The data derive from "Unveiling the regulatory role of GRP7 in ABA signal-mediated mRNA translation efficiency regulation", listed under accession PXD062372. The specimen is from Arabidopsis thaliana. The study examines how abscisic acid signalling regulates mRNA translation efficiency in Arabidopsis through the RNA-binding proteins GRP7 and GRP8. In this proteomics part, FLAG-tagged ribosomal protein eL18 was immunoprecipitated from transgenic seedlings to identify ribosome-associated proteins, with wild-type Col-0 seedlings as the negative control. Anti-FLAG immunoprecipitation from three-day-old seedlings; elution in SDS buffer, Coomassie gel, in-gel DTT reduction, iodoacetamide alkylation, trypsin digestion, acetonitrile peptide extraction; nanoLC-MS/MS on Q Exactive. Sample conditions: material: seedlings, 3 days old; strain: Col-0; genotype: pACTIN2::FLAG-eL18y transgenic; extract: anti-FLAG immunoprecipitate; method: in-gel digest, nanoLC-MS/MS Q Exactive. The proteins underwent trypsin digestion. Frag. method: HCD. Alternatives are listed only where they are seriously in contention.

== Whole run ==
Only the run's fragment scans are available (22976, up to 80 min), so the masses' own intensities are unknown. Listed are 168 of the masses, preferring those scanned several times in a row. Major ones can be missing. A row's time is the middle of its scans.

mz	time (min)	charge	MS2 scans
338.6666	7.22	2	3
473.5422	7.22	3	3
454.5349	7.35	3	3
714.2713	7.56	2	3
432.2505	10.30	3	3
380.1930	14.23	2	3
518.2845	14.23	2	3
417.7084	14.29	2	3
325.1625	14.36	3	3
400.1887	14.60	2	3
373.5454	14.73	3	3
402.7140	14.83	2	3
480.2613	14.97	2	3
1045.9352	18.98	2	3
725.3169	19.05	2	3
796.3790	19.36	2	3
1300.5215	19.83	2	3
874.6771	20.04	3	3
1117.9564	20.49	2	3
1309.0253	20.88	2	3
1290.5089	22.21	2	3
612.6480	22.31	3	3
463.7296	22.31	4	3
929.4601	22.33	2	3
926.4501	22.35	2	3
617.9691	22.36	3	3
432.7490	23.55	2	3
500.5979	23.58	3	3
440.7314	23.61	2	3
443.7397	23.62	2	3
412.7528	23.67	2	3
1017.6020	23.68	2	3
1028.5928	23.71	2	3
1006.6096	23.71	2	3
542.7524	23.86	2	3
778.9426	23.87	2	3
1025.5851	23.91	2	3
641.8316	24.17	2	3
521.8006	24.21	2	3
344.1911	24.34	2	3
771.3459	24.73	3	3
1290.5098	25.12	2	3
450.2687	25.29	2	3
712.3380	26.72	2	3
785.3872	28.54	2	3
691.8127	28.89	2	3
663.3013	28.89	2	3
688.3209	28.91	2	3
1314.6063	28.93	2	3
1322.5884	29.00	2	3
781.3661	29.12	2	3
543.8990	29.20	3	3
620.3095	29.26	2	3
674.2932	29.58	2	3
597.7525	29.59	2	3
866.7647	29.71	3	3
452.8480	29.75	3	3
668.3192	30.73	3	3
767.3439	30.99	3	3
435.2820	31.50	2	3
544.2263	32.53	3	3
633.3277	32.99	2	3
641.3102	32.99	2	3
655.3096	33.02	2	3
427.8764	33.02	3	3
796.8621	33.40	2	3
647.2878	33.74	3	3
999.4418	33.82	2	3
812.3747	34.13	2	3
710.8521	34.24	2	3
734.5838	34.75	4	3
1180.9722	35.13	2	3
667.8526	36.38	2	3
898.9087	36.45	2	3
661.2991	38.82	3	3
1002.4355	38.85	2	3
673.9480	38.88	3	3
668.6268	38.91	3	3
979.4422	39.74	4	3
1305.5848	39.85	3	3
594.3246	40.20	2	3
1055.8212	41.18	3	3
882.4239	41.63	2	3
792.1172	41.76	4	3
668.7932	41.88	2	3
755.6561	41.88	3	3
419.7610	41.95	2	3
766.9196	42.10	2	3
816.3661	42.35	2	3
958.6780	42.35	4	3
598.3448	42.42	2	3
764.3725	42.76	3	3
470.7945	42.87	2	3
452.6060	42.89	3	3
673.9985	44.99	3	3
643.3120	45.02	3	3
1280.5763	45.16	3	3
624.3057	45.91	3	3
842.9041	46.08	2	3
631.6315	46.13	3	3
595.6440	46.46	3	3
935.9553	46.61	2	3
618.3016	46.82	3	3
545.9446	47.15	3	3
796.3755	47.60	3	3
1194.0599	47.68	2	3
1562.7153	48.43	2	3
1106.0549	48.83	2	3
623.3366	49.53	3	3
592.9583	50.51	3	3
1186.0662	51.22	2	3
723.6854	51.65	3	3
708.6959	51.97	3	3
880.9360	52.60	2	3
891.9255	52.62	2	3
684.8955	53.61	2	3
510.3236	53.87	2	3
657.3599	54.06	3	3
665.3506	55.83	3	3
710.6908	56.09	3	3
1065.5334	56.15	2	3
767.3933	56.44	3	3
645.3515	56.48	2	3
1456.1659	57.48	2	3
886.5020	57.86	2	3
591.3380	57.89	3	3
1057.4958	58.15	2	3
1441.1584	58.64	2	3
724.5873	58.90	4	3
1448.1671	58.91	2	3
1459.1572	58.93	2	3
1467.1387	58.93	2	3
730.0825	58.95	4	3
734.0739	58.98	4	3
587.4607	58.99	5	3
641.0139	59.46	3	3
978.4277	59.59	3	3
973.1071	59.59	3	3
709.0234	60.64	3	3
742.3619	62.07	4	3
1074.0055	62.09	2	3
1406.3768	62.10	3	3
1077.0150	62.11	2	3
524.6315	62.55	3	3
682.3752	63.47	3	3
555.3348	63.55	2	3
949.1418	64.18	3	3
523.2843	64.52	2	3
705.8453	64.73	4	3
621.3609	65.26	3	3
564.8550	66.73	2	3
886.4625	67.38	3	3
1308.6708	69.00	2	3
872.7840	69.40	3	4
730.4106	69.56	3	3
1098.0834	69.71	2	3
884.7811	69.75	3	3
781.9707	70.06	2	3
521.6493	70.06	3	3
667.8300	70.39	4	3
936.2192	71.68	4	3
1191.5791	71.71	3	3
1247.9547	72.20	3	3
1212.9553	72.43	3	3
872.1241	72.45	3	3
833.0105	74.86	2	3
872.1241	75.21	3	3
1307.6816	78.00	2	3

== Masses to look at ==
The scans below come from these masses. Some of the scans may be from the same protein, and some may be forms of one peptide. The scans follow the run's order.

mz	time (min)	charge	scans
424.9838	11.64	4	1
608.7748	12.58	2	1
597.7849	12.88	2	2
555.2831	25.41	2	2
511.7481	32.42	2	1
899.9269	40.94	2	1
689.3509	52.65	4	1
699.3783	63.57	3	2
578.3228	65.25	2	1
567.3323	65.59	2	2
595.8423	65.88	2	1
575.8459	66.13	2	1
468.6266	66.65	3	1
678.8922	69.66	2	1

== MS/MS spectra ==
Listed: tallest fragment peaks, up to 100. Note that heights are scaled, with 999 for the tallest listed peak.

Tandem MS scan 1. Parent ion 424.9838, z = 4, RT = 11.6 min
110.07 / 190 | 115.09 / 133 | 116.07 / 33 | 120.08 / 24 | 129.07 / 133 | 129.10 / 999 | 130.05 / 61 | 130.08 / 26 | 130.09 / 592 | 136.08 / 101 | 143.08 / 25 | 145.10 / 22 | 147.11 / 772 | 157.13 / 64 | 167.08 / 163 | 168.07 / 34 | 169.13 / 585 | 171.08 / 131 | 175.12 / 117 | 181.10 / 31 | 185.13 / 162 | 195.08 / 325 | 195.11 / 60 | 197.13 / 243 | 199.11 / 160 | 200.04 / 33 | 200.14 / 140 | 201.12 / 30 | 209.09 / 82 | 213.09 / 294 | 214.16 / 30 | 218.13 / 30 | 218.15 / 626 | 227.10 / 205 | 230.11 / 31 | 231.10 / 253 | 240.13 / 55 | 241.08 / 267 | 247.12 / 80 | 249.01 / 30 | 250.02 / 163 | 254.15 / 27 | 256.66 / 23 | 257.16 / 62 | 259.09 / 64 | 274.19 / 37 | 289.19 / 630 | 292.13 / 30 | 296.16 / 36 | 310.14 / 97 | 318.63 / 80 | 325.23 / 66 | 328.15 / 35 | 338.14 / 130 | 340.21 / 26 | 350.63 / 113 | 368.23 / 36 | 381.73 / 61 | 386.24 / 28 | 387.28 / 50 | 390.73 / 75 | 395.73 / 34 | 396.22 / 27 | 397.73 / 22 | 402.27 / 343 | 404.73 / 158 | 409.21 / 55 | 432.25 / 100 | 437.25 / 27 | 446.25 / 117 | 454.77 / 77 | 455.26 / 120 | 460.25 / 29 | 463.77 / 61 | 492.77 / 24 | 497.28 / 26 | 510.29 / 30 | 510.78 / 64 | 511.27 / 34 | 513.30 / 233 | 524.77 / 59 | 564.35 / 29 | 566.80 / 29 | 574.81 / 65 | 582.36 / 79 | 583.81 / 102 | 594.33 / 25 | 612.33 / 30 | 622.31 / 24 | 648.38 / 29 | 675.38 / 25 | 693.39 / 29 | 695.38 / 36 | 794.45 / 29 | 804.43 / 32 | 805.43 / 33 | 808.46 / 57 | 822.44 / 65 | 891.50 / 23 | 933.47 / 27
Peak labels: 147.11 y1; 218.15 y2; 289.19 y3; 145.10 y3^2; 402.27 y4; 259.09 b2; 129.10 y1-18; 130.09 y1-17; 200.14 y2-18; 201.12 y2-17; 513.30 y5-17; 241.08 b2-18; 338.14 b3-18; 693.39 b6-18; 822.44 b7-18; 460.25 b8-18^2; 524.77 b9-18^2; 231.10 a2; 328.15 a3; 325.23 internal PVK; 368.23 internal KKE-18; 386.24 internal KKE; 582.36 internal PVKKE
Proposed peptide: EEPVKKEPETQLAAK
Certainty: 90%
Next best: none found

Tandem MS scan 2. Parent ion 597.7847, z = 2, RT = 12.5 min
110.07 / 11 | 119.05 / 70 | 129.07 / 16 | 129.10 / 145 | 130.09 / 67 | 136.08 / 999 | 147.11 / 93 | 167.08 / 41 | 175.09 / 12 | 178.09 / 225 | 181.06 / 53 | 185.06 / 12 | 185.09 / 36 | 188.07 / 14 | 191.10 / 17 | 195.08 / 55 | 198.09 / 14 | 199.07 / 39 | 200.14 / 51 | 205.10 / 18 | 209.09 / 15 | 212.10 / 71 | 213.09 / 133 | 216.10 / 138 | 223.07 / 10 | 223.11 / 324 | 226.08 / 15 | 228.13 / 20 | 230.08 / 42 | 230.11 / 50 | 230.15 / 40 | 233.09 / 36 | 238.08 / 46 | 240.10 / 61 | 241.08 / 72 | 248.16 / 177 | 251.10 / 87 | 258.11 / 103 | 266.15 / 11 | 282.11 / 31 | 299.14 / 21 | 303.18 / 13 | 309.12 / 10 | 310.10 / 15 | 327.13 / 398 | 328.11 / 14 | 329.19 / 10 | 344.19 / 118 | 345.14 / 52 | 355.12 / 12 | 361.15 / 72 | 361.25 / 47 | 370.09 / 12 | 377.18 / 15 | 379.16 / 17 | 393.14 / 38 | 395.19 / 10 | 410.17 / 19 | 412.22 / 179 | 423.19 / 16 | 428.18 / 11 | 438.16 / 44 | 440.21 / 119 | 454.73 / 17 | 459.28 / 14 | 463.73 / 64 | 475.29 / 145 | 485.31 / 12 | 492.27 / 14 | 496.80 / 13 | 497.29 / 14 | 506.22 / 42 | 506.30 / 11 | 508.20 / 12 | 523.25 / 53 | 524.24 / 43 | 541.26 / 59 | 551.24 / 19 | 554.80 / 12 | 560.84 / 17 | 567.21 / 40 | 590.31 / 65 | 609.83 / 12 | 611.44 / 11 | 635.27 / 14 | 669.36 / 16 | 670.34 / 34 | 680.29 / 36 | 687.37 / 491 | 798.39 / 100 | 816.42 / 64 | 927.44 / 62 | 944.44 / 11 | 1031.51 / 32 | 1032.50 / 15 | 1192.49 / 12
Peak labels: 147.11 y1; 248.16 y2; 361.25 y3; 475.29 y4; 590.31 y5; 687.37 y6; 344.19 y6^2; 816.42 y7; 1031.51 y9; 251.10 b2; 379.16 b3; 508.20 b4; 129.10 y1-18; 130.09 y1-17; 230.15 y2-18; 669.36 y6-18; 670.34 y6-17; 798.39 y7-18; 927.44 y8-17; 463.73 y8-18^2; 233.09 b2-18; 361.15 b3-18; 223.11 a2; 185.09 internal PD-28; 198.09 internal SQ-18; 200.14 internal NI-28; 213.09 internal PD; 216.10 internal SQ; 228.13 internal NI; 230.08 internal DN; 230.11 internal QE-28; 240.10 internal QE-18; 258.11 internal QE; 327.13 internal PDN; 329.19 internal NIT; 345.14 internal SQE; 440.21 internal PDNI; 541.26 internal PDNIT; 136.08 imm. Y
Proposed peptide: YSQEPDNITK
Certainty: 99%
Next best: none found

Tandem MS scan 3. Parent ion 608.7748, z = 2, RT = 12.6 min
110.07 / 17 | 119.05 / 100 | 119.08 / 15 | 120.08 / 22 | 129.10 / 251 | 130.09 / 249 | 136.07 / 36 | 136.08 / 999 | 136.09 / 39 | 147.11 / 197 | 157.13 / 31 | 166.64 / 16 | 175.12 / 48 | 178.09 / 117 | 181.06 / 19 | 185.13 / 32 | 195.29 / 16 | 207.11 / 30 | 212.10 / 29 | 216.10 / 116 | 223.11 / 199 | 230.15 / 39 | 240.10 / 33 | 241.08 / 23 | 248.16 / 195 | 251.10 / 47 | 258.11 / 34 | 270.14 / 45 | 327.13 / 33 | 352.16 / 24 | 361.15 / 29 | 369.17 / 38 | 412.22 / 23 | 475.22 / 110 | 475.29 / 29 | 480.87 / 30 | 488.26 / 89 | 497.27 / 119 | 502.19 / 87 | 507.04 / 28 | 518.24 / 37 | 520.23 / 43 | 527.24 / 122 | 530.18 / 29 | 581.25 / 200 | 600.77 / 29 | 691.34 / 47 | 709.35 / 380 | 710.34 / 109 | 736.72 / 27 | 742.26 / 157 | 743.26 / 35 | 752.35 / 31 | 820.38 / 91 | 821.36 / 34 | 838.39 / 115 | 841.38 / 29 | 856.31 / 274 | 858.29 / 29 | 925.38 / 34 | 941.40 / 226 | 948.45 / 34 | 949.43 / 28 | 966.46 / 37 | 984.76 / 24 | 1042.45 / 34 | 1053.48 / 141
Compared with scan 2, the neutral mass is about 21.98 Da heavier. The peaks in common include scan 2's b2, y1, y2 and y4. Moved by the same mass: scan 2's y6 to 709.35, y7 to 838.39, y9 to 1053.48.
Peak labels: 147.11 y1; 248.16 y2; 475.29 y4; 709.35 y6; 838.39 y7; 966.46 y8; 1053.48 y9; 527.24 y9^2; 251.10 b2; 742.26 b6; 856.31 b7; 129.10 y1-18; 130.09 y1-17; 230.15 y2-18; 691.34 y6-18; 820.38 y7-18; 949.43 y8-17; 475.22 y8-17^2; 518.24 y9-18^2; 361.15 b3-18; 223.11 a2; 216.10 internal SQ; 240.10 internal QE-18; 258.11 internal QE; 136.08 imm. Y
Proposed peptide: YSQEPDNITK + a sodium ion in place of a proton (+21.982 Da) (site open)
Certainty: 90%
Next best: none found

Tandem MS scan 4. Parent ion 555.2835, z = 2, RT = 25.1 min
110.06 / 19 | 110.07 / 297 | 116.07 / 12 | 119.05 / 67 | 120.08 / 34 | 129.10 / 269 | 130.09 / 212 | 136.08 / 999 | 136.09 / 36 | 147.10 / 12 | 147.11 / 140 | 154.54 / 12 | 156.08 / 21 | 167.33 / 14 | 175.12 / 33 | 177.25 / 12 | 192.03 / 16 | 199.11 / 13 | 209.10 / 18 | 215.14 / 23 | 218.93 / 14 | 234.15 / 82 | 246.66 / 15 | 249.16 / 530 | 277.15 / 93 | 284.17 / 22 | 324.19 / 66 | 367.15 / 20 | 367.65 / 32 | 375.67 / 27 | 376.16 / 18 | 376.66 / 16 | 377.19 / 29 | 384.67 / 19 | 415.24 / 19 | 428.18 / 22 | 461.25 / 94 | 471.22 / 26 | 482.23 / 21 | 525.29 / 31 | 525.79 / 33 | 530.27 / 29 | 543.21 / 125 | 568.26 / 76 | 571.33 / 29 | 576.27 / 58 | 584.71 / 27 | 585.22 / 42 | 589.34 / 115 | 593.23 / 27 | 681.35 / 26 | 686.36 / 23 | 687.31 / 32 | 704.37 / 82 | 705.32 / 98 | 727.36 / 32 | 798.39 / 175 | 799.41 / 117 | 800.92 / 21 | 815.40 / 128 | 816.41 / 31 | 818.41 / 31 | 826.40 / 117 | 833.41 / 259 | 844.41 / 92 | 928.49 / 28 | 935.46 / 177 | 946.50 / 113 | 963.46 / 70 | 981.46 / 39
Peak labels: 147.11 y1; 284.17 y2; 704.37 y6; 833.41 y7; 946.50 y8; 277.15 b2; 543.21 b4; 826.40 b7; 963.46 b8; 482.23 b8^2; 129.10 y1-18; 130.09 y1-17; 686.36 y6-18; 815.40 y7-18; 928.49 y8-18; 249.16 a2; 935.46 a8; 209.10 internal AH; 110.07 imm. H; 136.08 imm. Y
Proposed peptide: YLEDVIAHK, carrying a sodium ion in place of a proton (+21.982 Da) at an undetermined site
Certainty: 90%
Next best: none found

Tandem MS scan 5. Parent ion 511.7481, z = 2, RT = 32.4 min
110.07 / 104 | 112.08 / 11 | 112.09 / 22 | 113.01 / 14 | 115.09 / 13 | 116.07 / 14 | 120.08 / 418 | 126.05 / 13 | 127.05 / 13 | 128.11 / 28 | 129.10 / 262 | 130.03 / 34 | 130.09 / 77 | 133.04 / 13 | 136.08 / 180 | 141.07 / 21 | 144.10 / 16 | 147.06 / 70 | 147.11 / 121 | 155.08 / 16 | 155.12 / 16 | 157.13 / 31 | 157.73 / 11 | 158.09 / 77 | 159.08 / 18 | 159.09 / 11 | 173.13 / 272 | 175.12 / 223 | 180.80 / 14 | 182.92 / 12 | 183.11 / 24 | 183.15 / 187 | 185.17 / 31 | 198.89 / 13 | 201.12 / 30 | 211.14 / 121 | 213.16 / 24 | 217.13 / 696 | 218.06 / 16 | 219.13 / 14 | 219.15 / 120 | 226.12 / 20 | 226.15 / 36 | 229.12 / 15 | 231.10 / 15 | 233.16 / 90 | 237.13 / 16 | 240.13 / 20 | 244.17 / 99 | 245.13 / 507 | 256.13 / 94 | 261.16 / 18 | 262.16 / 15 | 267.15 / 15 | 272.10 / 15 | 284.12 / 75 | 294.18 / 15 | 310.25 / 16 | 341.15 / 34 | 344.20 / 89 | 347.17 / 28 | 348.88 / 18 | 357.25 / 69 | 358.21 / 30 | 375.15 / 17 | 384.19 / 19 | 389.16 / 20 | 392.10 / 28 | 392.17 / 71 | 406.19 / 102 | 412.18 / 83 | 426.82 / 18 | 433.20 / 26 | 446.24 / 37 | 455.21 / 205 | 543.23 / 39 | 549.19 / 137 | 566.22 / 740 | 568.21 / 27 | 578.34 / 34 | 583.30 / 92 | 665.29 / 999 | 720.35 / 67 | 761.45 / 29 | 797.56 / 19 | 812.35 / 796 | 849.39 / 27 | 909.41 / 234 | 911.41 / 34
Peak labels: 175.12 y1; 406.19 y3; 566.22 y4; 665.29 y5; 812.35 y6; 909.41 y7; 455.21 y7^2; 211.14 b2; 358.21 b3; 158.09 y1-17; 389.16 y3-17; 549.19 y4-17; 183.15 a2; 217.13 internal PF-28; 218.06 internal C(cam)G; 245.13 internal PF; 344.20 internal PFV; 392.10 internal C(cam)GC(pam); 112.09 imm. R-17; 120.08 imm. F; 133.04 imm. C(cam)
Proposed peptide: IPFVC(cam)GC(pam)R
Certainty: 75%
Next best: none found

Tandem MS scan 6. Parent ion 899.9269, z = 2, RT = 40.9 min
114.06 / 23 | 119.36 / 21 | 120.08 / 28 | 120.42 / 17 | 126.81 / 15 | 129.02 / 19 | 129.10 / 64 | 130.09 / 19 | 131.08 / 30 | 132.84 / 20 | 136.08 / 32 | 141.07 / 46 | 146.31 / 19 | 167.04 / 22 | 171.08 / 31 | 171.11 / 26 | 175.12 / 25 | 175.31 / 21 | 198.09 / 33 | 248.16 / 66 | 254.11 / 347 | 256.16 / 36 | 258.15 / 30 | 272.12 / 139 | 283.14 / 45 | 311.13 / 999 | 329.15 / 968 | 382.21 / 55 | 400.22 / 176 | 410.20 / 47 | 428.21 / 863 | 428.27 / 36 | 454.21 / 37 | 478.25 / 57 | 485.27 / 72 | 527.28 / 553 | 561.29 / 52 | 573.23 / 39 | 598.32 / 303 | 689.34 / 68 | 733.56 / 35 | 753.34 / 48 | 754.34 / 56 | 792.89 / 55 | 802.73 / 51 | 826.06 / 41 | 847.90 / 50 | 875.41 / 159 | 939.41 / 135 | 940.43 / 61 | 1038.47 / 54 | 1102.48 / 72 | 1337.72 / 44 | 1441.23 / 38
Peak labels: 248.16 y2; 478.25 y4; 753.34 y7; 939.41 y9; 1102.48 y10; 114.06 b1; 171.08 b2; 272.12 b3; 329.15 b4; 428.21 b5; 527.28 b6; 598.32 b7; 129.10 y1-18; 130.09 y1-17; 561.29 y5-64; 875.41 y9-64; 1038.47 y10-64; 254.11 b3-18; 311.13 b4-18; 410.20 b5-18; 400.22 a5; 171.11 internal VA; 256.16 internal GVV; 258.15 internal TGV; 136.08 imm. Y
Proposed peptide: (ac)-AGTGVVAVYGEGAM(ox)TETK
Certainty: 99%
Next best: none found

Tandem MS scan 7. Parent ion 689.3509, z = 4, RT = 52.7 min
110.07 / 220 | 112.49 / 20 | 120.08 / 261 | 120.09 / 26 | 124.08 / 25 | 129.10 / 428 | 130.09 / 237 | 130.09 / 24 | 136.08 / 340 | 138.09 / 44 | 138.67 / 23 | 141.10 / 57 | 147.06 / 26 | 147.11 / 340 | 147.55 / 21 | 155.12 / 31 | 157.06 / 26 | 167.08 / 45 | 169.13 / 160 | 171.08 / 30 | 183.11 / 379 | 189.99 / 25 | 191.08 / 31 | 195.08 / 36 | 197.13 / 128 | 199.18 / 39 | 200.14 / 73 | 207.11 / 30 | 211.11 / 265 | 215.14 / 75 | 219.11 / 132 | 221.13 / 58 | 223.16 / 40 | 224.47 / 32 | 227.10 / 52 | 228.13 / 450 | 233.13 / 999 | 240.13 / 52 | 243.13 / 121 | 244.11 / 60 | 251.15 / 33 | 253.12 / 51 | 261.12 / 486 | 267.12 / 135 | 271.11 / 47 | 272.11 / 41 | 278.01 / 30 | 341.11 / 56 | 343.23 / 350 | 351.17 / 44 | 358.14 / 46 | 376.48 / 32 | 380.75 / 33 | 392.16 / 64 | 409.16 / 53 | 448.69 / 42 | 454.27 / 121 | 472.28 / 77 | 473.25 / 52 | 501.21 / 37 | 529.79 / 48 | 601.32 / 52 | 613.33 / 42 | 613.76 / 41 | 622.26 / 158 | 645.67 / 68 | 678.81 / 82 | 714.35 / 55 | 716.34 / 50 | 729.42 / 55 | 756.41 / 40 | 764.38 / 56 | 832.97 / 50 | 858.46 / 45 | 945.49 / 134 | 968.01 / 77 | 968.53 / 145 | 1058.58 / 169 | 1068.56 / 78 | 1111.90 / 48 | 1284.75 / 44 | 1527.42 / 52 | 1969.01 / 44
Peak labels: 147.11 y1; 343.23 y3; 472.28 y4; 601.32 y5; 729.42 y6; 858.46 y7; 945.49 y8; 473.25 y8^2; 1058.58 y9; 529.79 y9^2; 1284.75 y11; 613.33 y15^3; 968.01 y16^2; 1068.56 y18^2; 228.13 b2; 129.10 y1-18; 130.09 y1-17; 454.27 y4-18; 211.11 b2-17; 200.14 a2; 392.16 internal PYM; 764.38 internal PC(cam)HIE(me)L; 110.07 imm. H; 136.08 imm. Y
Proposed peptide: INPYMSNPC(cam)HIE(me)LILSEKEEPVK
Certainty: 85%
Next best: none found

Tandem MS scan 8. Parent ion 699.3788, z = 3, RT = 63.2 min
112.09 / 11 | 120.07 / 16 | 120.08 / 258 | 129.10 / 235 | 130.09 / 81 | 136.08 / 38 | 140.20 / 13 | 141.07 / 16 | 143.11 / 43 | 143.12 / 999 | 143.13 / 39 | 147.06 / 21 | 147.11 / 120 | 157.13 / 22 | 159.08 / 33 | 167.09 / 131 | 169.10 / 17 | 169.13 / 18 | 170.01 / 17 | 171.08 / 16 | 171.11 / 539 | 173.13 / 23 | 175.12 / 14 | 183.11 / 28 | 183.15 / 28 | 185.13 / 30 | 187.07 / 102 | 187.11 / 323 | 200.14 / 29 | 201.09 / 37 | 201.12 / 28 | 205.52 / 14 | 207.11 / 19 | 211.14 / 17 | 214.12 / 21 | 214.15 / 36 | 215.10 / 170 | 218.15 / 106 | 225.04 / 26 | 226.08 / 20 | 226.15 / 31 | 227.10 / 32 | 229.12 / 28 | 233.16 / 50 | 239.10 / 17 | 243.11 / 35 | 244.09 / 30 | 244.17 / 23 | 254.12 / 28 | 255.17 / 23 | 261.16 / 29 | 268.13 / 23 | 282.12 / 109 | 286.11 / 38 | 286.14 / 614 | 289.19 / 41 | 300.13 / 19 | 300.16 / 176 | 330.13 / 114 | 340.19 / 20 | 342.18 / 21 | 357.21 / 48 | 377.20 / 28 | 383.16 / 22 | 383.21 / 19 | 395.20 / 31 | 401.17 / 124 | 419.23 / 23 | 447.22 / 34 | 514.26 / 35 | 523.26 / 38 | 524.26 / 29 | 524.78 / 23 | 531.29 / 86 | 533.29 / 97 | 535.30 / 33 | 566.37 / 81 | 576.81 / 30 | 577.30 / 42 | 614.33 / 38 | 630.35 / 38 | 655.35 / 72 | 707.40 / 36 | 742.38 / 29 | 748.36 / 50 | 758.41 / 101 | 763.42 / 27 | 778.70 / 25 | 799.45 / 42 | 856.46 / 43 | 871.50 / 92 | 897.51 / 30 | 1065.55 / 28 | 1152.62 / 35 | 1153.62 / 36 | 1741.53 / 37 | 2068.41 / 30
Peak labels: 147.11 y1; 218.15 y2; 289.19 y3; 531.29 y5; 630.35 y6; 758.41 y7; 871.50 y8; 533.29 y9^2; 1152.62 y10; 576.81 y10^2; 763.42 y13^2; 856.46 y15^2; 171.11 b2; 286.14 b3; 129.10 y1-18; 130.09 y1-17; 200.14 y2-18; 201.12 y2-17; 514.26 y5-17; 524.78 y9-17^2; 268.13 b3-18; 143.12 a2; 157.13 internal AL-28; 159.08 internal DA-28; 185.13 internal AL; 187.07 internal DA; 187.11 internal DV-28; 214.12 internal VN; 215.10 internal DV; 229.12 internal LD; 233.16 internal LF-28; 243.11 internal NQ; 254.12 internal SH(cam)-28; 261.16 internal LF; 282.12 internal SH(cam); 300.16 internal DAL; 330.13 internal DVD; 342.18 internal QVN; 377.20 internal ISH(cam)-18; 395.20 internal ISH(cam); 401.17 internal DVDA; 447.22 internal DALF; 523.26 internal SH(cam)IQ; 535.30 internal H(cam)IQV; 120.08 imm. F; 577.30 y10^2 isotope; 1153.62 y10 isotope
Proposed peptide: GLDVDALFISH(cam)IQVNQAAK
Certainty: 90%
Next best: none found

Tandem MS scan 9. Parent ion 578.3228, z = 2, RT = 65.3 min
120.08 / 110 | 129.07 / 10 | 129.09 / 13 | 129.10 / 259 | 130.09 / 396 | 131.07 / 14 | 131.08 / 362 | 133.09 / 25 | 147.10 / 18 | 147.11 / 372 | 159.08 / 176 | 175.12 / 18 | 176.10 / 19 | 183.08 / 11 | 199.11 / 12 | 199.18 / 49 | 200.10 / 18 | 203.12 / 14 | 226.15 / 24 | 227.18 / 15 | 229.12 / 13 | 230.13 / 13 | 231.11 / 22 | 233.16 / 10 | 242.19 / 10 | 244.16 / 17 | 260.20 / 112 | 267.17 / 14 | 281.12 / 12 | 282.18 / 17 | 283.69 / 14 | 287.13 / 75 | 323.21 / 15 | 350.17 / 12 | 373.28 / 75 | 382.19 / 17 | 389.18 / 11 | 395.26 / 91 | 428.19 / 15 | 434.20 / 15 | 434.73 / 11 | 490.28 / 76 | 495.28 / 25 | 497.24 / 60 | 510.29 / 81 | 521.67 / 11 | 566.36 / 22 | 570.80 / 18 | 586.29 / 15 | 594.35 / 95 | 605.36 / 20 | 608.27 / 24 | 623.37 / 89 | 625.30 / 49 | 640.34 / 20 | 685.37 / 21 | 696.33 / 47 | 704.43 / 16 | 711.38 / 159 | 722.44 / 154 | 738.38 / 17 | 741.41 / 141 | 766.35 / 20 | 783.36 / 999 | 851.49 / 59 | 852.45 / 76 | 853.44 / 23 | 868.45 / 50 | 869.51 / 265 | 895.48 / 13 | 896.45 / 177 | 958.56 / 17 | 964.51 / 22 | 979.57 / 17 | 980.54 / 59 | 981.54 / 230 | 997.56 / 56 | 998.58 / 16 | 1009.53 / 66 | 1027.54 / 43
Peak labels: 147.11 y1; 260.20 y2; 373.28 y3; 510.29 y4; 623.37 y5; 722.44 y6; 869.51 y7; 997.56 y8; 159.08 b2; 287.13 b3; 434.20 b4; 783.36 b7; 896.45 b8; 1009.53 b9; 129.10 y1-18; 130.09 y1-17; 242.19 y2-18; 605.36 y5-18; 704.43 y6-18; 980.54 y8-17; 490.28 y8-18^2; 131.08 a2; 868.45 a8; 981.54 a9; 199.18 internal LL-28; 200.10 internal AQ; 227.18 internal LL; 350.17 internal VLD(na); 497.24 internal FVLD(na); 120.08 imm. F
Proposed peptide: SAQFVLDLLK and a sodium ion in place of a proton (+21.982 Da), position not fixed by the fragments
Certainty: 90%
Next best: none found

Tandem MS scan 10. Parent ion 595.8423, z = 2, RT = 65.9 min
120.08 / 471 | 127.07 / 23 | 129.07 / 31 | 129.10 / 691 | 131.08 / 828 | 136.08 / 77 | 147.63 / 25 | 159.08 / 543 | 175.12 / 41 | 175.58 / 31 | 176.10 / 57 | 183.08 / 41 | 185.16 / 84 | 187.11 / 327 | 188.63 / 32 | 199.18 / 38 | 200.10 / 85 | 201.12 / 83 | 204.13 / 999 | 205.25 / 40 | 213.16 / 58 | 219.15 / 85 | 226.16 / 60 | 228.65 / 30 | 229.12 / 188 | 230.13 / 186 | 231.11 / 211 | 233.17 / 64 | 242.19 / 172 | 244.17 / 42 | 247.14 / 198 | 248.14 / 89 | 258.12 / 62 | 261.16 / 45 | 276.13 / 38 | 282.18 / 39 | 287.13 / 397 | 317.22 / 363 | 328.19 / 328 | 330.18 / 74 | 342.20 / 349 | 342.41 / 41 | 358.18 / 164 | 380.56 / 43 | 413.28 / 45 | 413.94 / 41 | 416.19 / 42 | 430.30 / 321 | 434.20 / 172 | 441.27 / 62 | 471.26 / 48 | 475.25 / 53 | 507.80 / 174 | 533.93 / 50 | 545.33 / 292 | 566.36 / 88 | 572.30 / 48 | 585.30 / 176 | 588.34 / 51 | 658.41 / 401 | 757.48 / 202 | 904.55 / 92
Peak labels: none
Proposed peptide: none found

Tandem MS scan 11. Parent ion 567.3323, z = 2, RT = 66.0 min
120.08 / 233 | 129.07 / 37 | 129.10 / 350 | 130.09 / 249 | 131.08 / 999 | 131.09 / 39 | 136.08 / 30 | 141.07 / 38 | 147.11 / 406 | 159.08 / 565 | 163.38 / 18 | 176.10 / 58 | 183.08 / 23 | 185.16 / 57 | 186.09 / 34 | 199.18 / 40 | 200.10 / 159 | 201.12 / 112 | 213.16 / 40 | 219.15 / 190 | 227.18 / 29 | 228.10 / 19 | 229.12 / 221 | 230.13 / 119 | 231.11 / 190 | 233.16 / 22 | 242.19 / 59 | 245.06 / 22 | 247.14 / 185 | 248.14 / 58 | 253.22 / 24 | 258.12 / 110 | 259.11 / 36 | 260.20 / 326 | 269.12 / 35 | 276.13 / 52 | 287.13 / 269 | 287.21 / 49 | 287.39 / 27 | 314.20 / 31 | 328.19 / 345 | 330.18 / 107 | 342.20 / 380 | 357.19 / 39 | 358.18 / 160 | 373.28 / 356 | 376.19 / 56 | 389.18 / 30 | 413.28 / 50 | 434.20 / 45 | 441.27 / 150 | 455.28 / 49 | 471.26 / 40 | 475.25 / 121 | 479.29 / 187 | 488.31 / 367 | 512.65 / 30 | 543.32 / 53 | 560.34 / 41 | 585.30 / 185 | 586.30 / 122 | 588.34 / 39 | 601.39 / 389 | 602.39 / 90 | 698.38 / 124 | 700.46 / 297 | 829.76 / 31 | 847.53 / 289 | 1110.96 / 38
Relative to scan 9, the neutral mass is about 21.98 Da lighter. Recurring here: scan 9's b2, b3, b4, y1, y2 and y3. Shifted by that mass: that scan's y4 to 488.31, y5 to 601.39, y6 to 700.46, y7 to 847.53.
Peak labels: 147.11 y1; 260.20 y2; 373.28 y3; 488.31 y4; 601.39 y5; 700.46 y6; 847.53 y7; 159.08 b2; 287.13 b3; 434.20 b4; 129.10 y1-18; 130.09 y1-17; 242.19 y2-18; 479.29 y8-18^2; 141.07 b2-18; 269.12 b3-18; 131.08 a2; 185.16 internal VL-28; 199.18 internal LL-28; 200.10 internal AQ; 201.12 internal LD-28; 213.16 internal VL; 219.15 internal FV-28; 227.18 internal LL; 229.12 internal LD; 247.14 internal FV; 248.14 internal QF-28; 276.13 internal QF; 328.19 internal VLD; 342.20 internal LDL; 441.27 internal VLDL; 455.28 internal LDLL; 475.25 internal FVLD; 120.08 imm. F; 131.09 y1-17 isotope
Proposed peptide: SAQFVLDLLK
Certainty: 99%
Next best: none found

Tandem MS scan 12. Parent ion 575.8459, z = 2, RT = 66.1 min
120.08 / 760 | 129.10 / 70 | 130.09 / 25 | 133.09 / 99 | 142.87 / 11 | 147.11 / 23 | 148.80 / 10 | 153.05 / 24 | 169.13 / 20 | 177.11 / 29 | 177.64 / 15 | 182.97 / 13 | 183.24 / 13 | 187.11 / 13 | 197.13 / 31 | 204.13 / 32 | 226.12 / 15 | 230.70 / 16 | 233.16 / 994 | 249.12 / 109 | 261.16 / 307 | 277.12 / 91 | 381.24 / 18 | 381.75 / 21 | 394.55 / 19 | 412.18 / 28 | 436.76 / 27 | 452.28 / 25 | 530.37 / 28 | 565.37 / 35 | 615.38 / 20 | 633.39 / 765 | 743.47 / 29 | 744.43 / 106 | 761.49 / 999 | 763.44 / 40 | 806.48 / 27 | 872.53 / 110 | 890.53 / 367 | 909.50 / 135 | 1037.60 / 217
Peak labels: none
Proposed peptide: unassigned

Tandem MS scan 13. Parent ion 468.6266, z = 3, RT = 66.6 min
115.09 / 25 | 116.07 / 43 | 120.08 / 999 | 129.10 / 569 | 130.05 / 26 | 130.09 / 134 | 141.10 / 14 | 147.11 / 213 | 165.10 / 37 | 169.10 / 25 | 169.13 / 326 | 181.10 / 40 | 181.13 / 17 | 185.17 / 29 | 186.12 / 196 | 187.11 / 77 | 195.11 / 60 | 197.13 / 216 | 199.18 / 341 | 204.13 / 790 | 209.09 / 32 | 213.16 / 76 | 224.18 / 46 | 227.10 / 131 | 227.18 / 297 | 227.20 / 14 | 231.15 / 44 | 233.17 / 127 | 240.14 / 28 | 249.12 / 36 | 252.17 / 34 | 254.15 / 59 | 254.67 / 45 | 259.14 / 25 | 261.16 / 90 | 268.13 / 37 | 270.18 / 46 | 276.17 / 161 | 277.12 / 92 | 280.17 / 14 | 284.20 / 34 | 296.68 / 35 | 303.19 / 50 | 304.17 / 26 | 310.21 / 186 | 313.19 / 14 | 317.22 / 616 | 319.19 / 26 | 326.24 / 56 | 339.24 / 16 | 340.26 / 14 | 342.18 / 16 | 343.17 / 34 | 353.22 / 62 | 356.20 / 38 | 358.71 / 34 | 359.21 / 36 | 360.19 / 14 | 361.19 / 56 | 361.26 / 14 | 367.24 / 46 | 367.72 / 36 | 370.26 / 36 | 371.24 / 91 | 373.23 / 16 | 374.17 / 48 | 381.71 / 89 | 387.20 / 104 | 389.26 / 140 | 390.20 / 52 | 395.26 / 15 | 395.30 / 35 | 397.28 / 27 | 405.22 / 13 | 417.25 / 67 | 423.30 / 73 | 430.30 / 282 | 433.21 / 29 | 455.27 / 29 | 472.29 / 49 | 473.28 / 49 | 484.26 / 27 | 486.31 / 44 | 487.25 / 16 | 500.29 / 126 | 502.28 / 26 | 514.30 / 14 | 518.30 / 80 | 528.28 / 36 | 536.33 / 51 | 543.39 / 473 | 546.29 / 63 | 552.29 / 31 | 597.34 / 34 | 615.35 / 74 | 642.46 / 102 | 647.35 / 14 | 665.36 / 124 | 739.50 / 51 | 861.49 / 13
Peak labels: 147.11 y1; 204.13 y2; 317.22 y3; 430.30 y4; 543.39 y5; 642.46 y6; 739.50 y7; 370.26 y7^2; 276.17 b2; 389.26 b3; 536.33 b4; 665.36 b5; 381.71 b6^2; 861.49 b7; 129.10 y1-18; 130.09 y1-17; 187.11 y2-17; 259.14 b2-17; 371.24 b3-18; 186.12 b3-18^2; 647.35 b5-18; 361.26 a3; 169.13 internal PV-28; 185.17 internal VL-28; 197.13 internal PV; 199.18 internal LL-28; 209.09 internal EP-18; 213.16 internal VL; 227.10 internal EP; 227.18 internal LL; 233.17 internal IF-28; 249.12 internal FE-28; 261.16 internal IF; 277.12 internal FE; 284.20 internal LLG; 310.21 internal PVL; 326.24 internal VLL; 340.26 internal LLL; 374.17 internal FEP; 390.20 internal IFE; 397.28 internal LLLG; 423.30 internal PVLL; 487.25 internal IFEP; 518.30 internal KIFE; 120.08 imm. F
Proposed peptide: FKIFEPVLLLGK
Certainty: 99%
Next best: none found

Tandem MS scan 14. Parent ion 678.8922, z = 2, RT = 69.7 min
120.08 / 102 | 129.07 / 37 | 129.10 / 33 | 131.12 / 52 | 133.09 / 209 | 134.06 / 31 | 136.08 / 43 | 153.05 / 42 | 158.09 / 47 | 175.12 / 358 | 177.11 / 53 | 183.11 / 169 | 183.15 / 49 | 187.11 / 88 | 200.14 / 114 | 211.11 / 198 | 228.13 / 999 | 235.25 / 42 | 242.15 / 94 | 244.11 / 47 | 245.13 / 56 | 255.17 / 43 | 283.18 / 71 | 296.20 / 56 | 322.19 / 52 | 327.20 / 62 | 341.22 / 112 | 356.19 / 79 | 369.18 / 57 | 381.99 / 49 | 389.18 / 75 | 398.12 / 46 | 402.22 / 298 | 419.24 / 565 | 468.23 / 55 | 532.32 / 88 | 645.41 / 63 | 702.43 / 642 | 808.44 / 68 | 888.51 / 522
Peak labels: 175.12 y1; 322.19 y2; 419.24 y3; 532.32 y4; 645.41 y5; 702.43 y6; 888.51 y7; 228.13 b2; 341.22 b3; 158.09 y1-17; 402.22 y3-17; 211.11 b2-17; 808.44 b7-17; 200.14 a2; 242.15 internal LQ; 244.11 internal WG; 245.13 internal PF; 356.19 internal NLQ; 120.08 imm. F
Proposed peptide: LNLQWGLIPFR
Certainty: 99%
Next best: none found

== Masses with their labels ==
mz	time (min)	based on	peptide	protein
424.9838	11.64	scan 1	EEPVKKEPETQLAAK	RPL17A (or a close relative)
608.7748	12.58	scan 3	YSQEPDNITK + a sodium ion in place of a proton (+21.982 Da) (site open)	RPL17A
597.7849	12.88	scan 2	YSQEPDNITK	RPL17A
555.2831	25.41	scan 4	YLEDVIAHK + a sodium ion in place of a proton (+21.982 Da) (site open)	RPL17A (or a close relative)
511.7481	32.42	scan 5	IPFVC(cam)GC(pam)R (uncertain)	PDX11 (or a close relative), if the peptide is right
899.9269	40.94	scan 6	(ac)-AGTGVVAVYGEGAM(ox)TETK	PDX11 (or a close relative)
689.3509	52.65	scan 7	INPYMSNPC(cam)HIE(me)LILSEKEEPVK	RPL17A (or a close relative)
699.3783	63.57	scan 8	GLDVDALFISH(cam)IQVNQAAK	RPL17A (or a close relative)
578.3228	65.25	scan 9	SAQFVLDLLK with a sodium ion in place of a proton (+21.982 Da); the site is not settled	RPL17A (or a close relative)
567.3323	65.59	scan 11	SAQFVLDLLK	RPL17A (or a close relative)
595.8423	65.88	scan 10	unassigned	-
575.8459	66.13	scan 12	unassigned	-
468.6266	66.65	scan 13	FKIFEPVLLLGK	RPS16C (or a close relative)
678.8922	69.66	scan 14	LNLQWGLIPFR	PKP1

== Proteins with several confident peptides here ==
- Scans 1, 2, 3, 4, 7, 8, 9 and 11: 6 peptides of Large ribosomal subunit protein uL22z (RPL17A, Q93VI3). These scans cover residues 4-13, 47-55, 88-97, 107-125 and 137-169 of its 176 residues. 5 of the peptides could also come from a close relative.